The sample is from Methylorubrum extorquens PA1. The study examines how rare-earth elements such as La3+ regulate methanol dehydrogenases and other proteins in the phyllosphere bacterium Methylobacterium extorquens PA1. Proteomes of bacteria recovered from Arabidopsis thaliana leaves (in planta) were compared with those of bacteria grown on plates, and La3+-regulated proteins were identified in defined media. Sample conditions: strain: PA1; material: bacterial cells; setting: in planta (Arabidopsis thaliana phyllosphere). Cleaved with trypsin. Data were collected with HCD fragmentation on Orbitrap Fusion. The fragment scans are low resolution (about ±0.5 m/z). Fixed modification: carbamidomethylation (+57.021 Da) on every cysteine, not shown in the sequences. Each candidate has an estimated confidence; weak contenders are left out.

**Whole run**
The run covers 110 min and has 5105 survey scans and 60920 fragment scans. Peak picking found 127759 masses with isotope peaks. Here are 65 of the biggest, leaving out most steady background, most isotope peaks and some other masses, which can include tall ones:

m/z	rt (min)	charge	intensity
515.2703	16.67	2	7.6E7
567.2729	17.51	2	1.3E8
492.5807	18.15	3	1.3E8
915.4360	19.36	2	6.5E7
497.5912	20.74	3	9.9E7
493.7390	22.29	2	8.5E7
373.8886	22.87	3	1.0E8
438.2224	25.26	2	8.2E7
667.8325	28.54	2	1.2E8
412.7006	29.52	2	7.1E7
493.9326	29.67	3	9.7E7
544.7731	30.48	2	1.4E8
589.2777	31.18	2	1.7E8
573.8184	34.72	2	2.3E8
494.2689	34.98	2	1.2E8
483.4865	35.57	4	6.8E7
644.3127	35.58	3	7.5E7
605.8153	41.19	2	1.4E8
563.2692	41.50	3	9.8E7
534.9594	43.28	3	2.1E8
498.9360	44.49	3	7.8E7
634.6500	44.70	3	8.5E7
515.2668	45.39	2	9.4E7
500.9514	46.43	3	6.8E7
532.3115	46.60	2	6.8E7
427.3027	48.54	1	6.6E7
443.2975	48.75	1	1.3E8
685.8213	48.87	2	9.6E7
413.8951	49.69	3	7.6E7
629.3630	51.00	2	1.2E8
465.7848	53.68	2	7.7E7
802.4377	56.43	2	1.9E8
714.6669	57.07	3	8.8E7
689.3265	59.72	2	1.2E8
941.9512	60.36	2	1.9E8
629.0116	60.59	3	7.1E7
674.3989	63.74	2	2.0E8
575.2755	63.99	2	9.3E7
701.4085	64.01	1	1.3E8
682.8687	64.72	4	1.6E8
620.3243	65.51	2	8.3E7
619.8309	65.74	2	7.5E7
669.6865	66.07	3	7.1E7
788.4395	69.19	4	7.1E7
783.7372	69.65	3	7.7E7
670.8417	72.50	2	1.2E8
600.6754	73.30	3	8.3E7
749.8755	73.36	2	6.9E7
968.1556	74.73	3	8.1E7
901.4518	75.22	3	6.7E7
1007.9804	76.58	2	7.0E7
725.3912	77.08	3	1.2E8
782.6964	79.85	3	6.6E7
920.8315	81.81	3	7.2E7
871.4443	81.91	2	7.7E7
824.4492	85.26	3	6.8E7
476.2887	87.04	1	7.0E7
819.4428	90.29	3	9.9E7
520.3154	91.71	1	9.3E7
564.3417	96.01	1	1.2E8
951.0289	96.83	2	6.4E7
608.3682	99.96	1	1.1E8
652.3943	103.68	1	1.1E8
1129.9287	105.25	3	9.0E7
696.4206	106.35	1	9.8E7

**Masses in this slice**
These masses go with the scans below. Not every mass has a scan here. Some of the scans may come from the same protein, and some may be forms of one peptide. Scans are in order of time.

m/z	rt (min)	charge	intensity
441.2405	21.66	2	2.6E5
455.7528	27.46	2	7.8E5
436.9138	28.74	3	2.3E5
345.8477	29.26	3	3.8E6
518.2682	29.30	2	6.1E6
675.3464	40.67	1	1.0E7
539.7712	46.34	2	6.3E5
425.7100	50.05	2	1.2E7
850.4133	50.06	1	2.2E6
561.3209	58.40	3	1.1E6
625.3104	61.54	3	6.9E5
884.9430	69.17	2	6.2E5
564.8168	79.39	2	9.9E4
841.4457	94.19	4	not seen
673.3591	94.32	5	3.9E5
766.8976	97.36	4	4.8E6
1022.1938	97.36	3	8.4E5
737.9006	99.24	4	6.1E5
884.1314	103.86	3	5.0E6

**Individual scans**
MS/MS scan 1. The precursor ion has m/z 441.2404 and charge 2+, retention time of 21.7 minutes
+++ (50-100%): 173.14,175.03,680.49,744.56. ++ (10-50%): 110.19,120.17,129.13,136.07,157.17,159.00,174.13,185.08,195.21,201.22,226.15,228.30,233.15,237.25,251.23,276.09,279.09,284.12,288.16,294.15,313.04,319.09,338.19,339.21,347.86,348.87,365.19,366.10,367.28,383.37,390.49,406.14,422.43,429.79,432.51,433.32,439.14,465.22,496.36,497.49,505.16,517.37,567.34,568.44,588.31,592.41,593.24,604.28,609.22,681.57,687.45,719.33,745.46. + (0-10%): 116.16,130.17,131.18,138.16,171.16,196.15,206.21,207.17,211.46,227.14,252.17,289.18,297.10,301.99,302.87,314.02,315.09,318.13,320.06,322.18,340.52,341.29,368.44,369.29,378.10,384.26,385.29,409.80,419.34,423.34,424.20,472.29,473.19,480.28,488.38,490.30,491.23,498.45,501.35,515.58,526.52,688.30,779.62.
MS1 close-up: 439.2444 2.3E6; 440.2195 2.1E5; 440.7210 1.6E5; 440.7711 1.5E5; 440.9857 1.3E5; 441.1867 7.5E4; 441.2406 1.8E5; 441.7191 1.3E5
Call: HGVAGWVR, 99%
Marked peaks:
157.17 y1-H2O
159.00 imm W
175.03 y1
195.21 b2
294.15 b3
365.19 b4
432.51 p-H2O^2+
517.37 y4
588.31 y5
687.45 y6
688.30 y6 M+1
744.56 y7
745.46 y7 M+1

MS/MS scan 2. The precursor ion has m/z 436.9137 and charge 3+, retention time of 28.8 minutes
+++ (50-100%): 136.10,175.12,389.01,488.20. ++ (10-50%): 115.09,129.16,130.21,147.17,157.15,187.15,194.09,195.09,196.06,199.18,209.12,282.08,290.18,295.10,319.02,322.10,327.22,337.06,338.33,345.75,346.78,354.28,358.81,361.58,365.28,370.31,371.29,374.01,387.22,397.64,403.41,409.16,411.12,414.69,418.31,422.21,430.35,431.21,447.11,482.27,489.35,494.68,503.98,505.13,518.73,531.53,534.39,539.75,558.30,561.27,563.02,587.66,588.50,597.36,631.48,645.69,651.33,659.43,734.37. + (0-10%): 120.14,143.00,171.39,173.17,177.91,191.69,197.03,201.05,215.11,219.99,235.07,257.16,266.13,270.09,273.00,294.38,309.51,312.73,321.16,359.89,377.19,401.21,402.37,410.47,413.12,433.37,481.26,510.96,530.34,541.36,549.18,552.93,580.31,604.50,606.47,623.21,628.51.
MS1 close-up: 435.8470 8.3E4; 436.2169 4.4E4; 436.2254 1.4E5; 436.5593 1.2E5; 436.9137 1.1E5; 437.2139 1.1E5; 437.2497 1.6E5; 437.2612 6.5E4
Call: LKHDIDVVVDR, 99%
Marked peaks:
175.12 y1
290.18 y2
294.38 y5^2+
389.01 y3
488.20 y4
489.35 y4 M+1
534.39 y9^2+

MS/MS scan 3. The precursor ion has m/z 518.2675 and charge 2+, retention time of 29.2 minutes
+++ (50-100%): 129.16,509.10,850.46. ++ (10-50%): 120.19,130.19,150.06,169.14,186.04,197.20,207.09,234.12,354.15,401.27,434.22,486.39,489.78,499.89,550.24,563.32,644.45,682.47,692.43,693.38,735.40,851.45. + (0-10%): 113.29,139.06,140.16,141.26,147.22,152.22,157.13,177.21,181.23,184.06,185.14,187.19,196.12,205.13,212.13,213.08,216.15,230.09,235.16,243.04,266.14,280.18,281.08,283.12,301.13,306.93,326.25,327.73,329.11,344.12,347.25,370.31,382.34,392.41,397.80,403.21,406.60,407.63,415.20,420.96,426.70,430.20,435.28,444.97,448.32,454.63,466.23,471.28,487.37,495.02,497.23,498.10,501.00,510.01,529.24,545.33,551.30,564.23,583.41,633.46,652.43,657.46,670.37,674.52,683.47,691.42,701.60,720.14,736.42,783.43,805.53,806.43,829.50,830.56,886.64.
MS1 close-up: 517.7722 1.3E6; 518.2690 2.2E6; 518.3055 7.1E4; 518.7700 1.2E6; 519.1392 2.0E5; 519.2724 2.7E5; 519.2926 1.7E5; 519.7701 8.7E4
Call: GKDGKPVFGM, 99%
Marked peaks:
120.19 imm F
150.06 y1
169.14 b2-NH3
186.04 b2
207.09 y2
283.12 b3-H2O
301.13 b3
354.15 y3
486.39 b5
489.78 y9^2+
509.10 p-H2O^2+
550.24 y5
551.30 y5 M+1
583.41 b6
682.47 b7
683.47 b7 M+1
735.40 y7
736.42 y7 M+1
829.50 b8
830.56 b8 M+1
850.46 y8
851.45 y8 M+1

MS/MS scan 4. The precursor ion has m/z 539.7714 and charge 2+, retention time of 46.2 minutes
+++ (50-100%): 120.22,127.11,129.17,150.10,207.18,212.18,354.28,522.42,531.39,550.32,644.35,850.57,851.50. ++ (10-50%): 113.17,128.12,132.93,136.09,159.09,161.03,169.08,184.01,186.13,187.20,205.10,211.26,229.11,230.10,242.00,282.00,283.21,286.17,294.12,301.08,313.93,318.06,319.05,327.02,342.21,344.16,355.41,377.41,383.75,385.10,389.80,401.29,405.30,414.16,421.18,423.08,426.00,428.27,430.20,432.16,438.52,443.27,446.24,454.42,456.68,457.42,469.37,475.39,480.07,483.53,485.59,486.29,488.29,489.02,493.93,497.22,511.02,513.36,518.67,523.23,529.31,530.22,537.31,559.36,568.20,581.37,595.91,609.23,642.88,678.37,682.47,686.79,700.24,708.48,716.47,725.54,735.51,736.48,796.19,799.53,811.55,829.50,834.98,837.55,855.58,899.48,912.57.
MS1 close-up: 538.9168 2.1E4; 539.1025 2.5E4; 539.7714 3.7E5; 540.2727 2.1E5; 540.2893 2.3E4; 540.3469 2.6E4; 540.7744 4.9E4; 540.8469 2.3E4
Compared with scan 3, the neutral mass is about 43.01 Da heavier. The peaks in common include scan 3's y1, y2, y3, y5, y7 and y8. Shifted by that mass: scan 3's b2 to 229.11, b3 to 344.16, b5 to 529.31, b7 to 725.54.
Call: (carb)-GKDGKPVFGM, 90%
Marked peaks:
120.22 imm F
150.10 y1
207.18 y2
211.26 b2-H2O
212.18 b2-NH3
229.11 b2
344.16 b3
354.28 y3
401.29 b4
426.00 y8^2+
529.31 b5
550.32 y5
678.37 y6
708.48 b7-NH3
725.54 b7
735.51 y7
850.57 y8
851.50 y8 M+1
855.58 b8-NH3
912.57 b9-NH3

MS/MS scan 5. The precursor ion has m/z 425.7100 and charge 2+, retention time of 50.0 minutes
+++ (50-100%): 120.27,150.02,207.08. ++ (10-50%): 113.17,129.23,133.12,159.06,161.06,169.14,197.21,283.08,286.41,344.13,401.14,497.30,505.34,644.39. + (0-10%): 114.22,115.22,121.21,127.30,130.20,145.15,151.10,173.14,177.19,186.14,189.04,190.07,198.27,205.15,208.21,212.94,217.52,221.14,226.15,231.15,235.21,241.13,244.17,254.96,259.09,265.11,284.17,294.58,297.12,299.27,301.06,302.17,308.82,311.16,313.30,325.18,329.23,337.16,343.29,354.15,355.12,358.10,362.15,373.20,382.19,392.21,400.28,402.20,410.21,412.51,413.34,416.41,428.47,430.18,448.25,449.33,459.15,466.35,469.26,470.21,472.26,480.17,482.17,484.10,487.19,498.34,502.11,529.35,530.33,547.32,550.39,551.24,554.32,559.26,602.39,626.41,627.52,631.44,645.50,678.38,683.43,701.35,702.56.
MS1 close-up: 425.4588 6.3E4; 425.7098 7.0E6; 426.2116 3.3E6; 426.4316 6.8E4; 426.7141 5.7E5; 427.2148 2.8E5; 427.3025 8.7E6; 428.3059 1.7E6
Against scan 3, this peptide measures about 185.12 Da lighter. The peaks in common include scan 3's y1, y2 and y3. Moved by the same mass: scan 3's b5 to 301.06 (b3 here), b7 to 497.30 (b5 here), b8 to 644.39 (b6 here).
Call: DGKPVFGM, 98%
Marked peaks:
120.27 imm F
145.15 a2
150.02 y1
173.14 b2
189.04 y2-H2O
207.08 y2
283.08 b3-H2O
301.06 b3
354.15 y3
497.30 b5
498.34 b5 M+1
644.39 b6
645.50 b6 M+1
678.38 y6
701.35 b7

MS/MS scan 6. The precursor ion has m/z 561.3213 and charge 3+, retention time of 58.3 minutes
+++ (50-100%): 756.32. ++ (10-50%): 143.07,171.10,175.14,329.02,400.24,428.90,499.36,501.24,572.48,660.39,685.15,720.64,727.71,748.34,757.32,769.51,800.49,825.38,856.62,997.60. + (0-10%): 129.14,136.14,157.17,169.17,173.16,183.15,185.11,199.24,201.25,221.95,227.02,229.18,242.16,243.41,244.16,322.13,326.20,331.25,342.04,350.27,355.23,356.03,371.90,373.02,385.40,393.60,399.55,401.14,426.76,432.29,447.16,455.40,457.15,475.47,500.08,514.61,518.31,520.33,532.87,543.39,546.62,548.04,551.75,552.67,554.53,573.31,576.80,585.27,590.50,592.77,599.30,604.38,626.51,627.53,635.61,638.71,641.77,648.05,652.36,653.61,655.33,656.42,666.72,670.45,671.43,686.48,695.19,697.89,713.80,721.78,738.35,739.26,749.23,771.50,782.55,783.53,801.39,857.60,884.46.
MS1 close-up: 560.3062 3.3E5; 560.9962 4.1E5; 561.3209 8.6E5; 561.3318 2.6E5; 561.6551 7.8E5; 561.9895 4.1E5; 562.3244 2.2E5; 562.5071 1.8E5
Call: ILKDEAVIDIATAGPR, 99%
Marked peaks:
157.17 y1-H2O
175.14 y1
199.24 a2
355.23 b3
400.24 y4
401.14 y4 M+1
499.36 b9^2+
501.24 y5
572.48 y6
573.31 y6 M+1
599.30 b5
652.36 b6-H2O
670.45 b6
671.43 b6 M+1
769.51 b7
800.49 y8
801.39 y8 M+1
997.60 b9

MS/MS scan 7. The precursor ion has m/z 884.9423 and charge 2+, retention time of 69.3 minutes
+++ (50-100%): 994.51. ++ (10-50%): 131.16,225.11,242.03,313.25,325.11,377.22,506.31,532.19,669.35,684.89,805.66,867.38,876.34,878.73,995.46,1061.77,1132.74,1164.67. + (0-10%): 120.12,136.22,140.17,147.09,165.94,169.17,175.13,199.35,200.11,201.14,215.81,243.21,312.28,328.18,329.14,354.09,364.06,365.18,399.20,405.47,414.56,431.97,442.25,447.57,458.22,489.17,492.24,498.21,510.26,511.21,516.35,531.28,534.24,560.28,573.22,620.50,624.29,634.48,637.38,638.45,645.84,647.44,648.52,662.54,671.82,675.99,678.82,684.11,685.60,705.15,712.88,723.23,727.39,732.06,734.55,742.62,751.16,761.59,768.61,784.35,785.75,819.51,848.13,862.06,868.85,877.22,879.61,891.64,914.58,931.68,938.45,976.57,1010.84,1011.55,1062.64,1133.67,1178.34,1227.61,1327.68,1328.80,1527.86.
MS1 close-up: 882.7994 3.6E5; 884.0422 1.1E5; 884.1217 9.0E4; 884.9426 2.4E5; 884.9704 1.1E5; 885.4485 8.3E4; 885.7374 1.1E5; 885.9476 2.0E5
Call: LQAEYGLPIDYETTR, 99%
Marked peaks:
136.22 imm Y
175.13 y1
225.11 b2-NH3
242.03 b2
313.25 b3
377.22 y3
442.25 b4
506.31 y4
634.48 a6
669.35 y5
784.35 y6
976.57 y8-H2O
994.51 y8
995.46 y8 M+1
1164.67 y10
1327.68 y11
1328.80 y11 M+1
1527.86 y13

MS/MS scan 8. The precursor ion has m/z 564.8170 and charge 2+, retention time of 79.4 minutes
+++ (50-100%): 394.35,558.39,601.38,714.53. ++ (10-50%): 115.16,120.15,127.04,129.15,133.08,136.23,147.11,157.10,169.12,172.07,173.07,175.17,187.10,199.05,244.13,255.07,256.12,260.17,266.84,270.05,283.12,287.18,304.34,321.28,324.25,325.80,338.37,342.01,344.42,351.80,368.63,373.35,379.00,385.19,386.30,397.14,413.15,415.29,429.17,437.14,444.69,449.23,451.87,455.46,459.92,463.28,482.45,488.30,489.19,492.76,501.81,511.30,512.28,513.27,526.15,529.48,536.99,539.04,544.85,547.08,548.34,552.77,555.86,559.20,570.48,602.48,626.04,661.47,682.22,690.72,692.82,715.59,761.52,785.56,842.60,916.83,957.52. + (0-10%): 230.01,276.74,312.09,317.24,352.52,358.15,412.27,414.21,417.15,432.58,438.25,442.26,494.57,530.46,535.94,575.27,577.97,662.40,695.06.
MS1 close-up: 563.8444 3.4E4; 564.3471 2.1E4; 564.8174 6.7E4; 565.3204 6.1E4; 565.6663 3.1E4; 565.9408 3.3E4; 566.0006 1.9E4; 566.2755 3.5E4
Call: GGGN(deam)GALIDLLK, 98%
Marked peaks:
115.16 b2
129.15 y1-H2O
147.11 y1
172.07 b3
260.17 y2
270.05 b4-NH3
287.18 b4
373.35 y3
415.29 b6
488.30 y4
489.19 y4 M+1
511.30 b7-NH3
555.86 p-H2O^2+
601.38 y5
602.48 y5 M+1
714.53 y6
715.59 y6 M+1
785.56 y7
842.60 y8
957.52 y9

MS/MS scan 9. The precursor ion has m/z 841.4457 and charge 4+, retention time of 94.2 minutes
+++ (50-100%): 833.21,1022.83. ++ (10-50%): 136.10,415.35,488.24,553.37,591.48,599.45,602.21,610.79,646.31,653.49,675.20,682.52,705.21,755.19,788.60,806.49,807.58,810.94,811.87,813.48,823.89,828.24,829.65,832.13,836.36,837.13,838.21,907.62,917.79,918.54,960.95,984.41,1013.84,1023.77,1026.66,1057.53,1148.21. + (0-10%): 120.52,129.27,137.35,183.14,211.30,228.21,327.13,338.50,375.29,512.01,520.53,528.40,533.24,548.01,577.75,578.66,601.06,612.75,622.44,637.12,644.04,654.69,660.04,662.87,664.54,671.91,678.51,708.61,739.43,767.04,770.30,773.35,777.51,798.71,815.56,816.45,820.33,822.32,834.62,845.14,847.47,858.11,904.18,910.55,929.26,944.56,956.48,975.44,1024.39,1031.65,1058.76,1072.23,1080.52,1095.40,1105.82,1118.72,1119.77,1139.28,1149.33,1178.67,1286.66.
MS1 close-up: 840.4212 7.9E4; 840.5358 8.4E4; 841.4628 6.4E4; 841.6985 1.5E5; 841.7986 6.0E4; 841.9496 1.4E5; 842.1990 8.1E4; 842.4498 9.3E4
Call: NGDKLATELDYVPLPDNVVGLIHEEWKGIK, 99%
Marked peaks:
129.27 y1-H2O
136.10 imm Y
415.35 b4
528.40 b5
599.45 b6
682.52 b7-H2O
705.21 y12^2+
829.65 b8
917.79 y16^2+
1013.84 y18-H2O^2+
1022.83 y18^2+
1026.66 y8
1057.53 b10
1072.23 y19^2+

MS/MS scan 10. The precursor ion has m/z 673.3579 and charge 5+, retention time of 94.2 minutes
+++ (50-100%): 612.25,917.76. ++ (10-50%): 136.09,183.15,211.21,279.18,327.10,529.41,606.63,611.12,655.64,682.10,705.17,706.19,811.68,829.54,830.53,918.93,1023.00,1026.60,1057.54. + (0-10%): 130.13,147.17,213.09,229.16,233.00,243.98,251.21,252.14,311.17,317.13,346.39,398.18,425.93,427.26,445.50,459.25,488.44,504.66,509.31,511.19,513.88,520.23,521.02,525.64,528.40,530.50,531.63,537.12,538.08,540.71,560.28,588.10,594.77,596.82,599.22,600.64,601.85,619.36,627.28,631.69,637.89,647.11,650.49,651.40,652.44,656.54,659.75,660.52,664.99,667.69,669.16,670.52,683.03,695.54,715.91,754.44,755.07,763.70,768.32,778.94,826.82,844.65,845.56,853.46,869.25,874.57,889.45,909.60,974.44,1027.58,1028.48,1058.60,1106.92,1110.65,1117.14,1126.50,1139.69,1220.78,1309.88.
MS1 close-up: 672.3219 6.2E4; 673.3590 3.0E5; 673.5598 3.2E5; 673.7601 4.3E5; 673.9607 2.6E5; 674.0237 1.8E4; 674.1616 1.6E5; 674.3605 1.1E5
Same neutral mass as scan 9, in a different charge state and at about the same time. The peaks in common include scan 9's b5, b6, b8, b10, y8, y12^2+, y16^2+ and y18^2+.
Call: NGDKLATELDYVPLPDNVVGLIHEEWKGIK, 99%
Marked peaks:
136.09 imm Y
147.17 y1
317.13 y3
398.18 b4-NH3
528.40 b5
529.41 b10^2+
599.22 b6
611.12 b11^2+
612.25 y16^3+
655.64 y11^2+
682.10 y18^3+
705.17 y12^2+
754.44 y13^2+
811.68 y14^2+
829.54 b8
869.25 y15^2+
889.45 y7
917.76 y16^2+
974.44 y17^2+
1023.00 y18^2+
1026.60 y8
1057.54 b10
1058.60 b10 M+1
1139.69 y9
1309.88 y11

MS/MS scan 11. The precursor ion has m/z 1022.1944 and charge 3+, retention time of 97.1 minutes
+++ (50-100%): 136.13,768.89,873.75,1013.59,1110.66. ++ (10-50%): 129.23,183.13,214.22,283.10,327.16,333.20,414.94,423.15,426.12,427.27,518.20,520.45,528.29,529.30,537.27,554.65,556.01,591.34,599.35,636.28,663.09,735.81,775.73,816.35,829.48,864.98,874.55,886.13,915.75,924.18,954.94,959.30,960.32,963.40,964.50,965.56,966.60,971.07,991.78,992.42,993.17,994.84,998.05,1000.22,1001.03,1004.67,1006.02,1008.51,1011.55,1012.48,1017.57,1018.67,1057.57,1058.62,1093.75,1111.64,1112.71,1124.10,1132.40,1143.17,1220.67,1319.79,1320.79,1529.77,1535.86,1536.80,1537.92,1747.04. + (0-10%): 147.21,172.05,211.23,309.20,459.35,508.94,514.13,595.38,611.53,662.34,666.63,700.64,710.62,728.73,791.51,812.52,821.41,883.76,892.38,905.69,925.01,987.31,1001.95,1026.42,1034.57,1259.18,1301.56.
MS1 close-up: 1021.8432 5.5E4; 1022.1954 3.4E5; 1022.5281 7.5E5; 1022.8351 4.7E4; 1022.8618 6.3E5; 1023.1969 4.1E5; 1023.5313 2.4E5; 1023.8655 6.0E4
Relative to scan 10, this peptide measures about 298.19 Da lighter. The peaks in common include scan 10's b5, b6, b8, b10, b10^2+ and y1. Shifted by that mass, divided by the ion's charge: scan 10's y7 to 591.34 (y4 here), y11 to 1011.55 (y8 here), y12^2+ to 556.01 (y9^2+ here), y16^2+ to 768.89 (y13^2+ here), y18^2+ to 873.75 (y15^2+ here).
Call: NGDKLATELDYVPLPDNVVGLIHEEWK, 99%
Marked peaks:
136.13 imm Y
147.21 y1
172.05 b2
333.20 y2
528.29 b5
529.30 b10^2+
556.01 y9^2+
591.34 y4
599.35 b6
768.89 y13^2+
829.48 b8
873.75 y15^2+
1004.67 y17^2+
1011.55 y8
1018.67 b19-H2O^2+
1057.57 b10
1110.66 y9
1111.64 y9 M+1
1220.67 b11
1319.79 b12
1320.79 b12 M+1
1529.77 b14
1535.86 y13
1536.80 y13 M+1

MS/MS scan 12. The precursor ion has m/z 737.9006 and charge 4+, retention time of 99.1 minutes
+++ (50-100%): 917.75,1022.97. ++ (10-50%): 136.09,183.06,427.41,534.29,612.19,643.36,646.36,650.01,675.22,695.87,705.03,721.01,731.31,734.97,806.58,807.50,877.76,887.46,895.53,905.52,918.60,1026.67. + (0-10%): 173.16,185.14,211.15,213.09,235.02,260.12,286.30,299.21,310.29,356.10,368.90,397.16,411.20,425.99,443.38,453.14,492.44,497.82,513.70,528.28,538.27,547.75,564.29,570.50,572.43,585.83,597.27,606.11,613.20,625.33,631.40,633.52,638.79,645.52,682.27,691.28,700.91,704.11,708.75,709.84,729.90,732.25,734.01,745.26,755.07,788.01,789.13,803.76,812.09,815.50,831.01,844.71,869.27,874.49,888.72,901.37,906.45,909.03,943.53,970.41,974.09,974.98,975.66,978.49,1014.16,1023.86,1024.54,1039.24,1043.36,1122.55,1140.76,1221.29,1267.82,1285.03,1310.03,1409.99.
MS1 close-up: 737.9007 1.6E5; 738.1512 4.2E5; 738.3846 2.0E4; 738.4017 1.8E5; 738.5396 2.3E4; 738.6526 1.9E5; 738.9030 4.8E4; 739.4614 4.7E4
Compared with scan 10, this peptide measures about 414.18 Da lighter. The peaks in common include scan 10's y11, y12^2+, y15^2+, y16^2+, y16^3+, y17^2+, y18^2+ and y18^3+. Shifted by that mass: that scan's b6 to 185.14 (b2 here), b10 to 643.36 (b6 here).
Call: LATELDYVPLPDNVVGLIHEEWKGIK, 99%
Marked peaks:
136.09 imm Y
185.14 b2
286.30 b3
427.41 y4-H2O
528.28 b5
612.19 y16^3+
631.40 y5
643.36 b6
650.01 y17^3+
682.27 y18^3+
705.03 y12^2+
806.58 b7
869.27 y15^2+
887.46 b8-H2O
888.72 y23^3+
905.52 b8 or b17^2+
917.75 y16^2+
974.09 y17^2+
1022.97 y18^2+
1026.67 y8
1267.82 y22^2+
1310.03 y11

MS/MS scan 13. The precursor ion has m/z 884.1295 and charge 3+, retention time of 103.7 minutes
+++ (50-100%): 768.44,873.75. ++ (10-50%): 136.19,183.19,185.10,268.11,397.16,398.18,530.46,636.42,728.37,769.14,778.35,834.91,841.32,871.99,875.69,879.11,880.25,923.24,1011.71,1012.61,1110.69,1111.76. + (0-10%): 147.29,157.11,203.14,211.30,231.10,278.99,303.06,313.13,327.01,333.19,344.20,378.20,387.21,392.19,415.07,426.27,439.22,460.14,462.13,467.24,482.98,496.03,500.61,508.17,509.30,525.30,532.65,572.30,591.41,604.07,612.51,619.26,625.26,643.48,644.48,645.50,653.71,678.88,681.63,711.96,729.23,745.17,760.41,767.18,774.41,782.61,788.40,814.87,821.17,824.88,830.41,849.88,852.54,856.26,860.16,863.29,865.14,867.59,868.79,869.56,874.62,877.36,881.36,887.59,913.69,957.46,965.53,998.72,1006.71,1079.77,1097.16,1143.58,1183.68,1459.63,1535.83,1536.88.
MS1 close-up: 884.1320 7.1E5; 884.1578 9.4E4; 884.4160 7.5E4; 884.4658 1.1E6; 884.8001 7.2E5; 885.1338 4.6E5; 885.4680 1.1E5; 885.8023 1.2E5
Compared with scan 12, the neutral mass is about 298.21 Da lighter. Shared peaks include scan 12's b2 and b6. Moved by the same mass, divided by the ion's charge: scan 12's y5 to 333.19 (y2 here), y8 to 728.37 (y5 here), y11 to 1011.71 (y8 here), y16^2+ to 768.44 (y13^2+ here), y17^2+ to 824.88 (y14^2+ here).
Call: LATELDYVPLPDNVVGLIHEEWK, 99%
Marked peaks:
136.19 imm Y
147.29 y1
157.11 a2
185.10 b2
268.11 b3-H2O
333.19 y2
397.16 b4-H2O
415.07 b4
462.13 y3
591.41 y4
625.26 b6-H2O
643.48 b6
728.37 y5
729.23 y5 M+1
768.44 y13^2+
778.35 a7
788.40 b7-H2O
824.88 y14^2+
841.32 y6
873.75 y15^2+
923.24 y16^2+
1011.71 y8
1012.61 y8 M+1
1110.69 y9
1535.83 y13

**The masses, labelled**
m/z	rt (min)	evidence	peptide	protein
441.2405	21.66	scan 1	HGVAGWVR	acyP
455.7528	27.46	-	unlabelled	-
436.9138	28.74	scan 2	LKHDIDVVVDR	uvrA
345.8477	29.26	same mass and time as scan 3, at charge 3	GKDGKPVFGM	Phosphate-binding protein PstS (B7KV03)
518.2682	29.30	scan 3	GKDGKPVFGM	Phosphate-binding protein PstS (B7KV03)
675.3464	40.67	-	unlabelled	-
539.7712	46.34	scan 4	(carb)-GKDGKPVFGM	Phosphate-binding protein PstS (B7KV03)
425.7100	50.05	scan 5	DGKPVFGM	Phosphate-binding protein PstS (B7KV03)
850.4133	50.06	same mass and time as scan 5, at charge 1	DGKPVFGM	Phosphate-binding protein PstS (B7KV03)
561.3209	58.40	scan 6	ILKDEAVIDIATAGPR	rnd
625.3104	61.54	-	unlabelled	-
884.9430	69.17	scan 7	LQAEYGLPIDYETTR	prfC
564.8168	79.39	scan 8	GGGN(deam)GALIDLLK	rnd
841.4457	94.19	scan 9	NGDKLATELDYVPLPDNVVGLIHEEWKGIK	Phosphate-binding protein PstS (B7KV03)
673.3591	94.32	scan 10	NGDKLATELDYVPLPDNVVGLIHEEWKGIK	Phosphate-binding protein PstS (B7KV03)
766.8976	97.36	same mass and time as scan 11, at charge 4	NGDKLATELDYVPLPDNVVGLIHEEWK	Phosphate-binding protein PstS (B7KV03)
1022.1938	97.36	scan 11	NGDKLATELDYVPLPDNVVGLIHEEWK	Phosphate-binding protein PstS (B7KV03)
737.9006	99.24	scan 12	LATELDYVPLPDNVVGLIHEEWKGIK	Phosphate-binding protein PstS (B7KV03)
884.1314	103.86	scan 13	LATELDYVPLPDNVVGLIHEEWK	Phosphate-binding protein PstS (B7KV03)

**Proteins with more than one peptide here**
- Scans 3, 4, 5, 9, 10, 11, 12 and 13: 6 peptides of Phosphate-binding protein PstS (Mchl_5180, B7KV03, Methylorubrum extorquens). These scans cover residues 307-346 of its 346 residues.
- Scans 6 and 8: 2 peptides of Ribonuclease D (rnd, A0A2N9AQ72, Methylorubrum extorquens). These scans cover residues 237-252 and 301-312 of its 384 residues.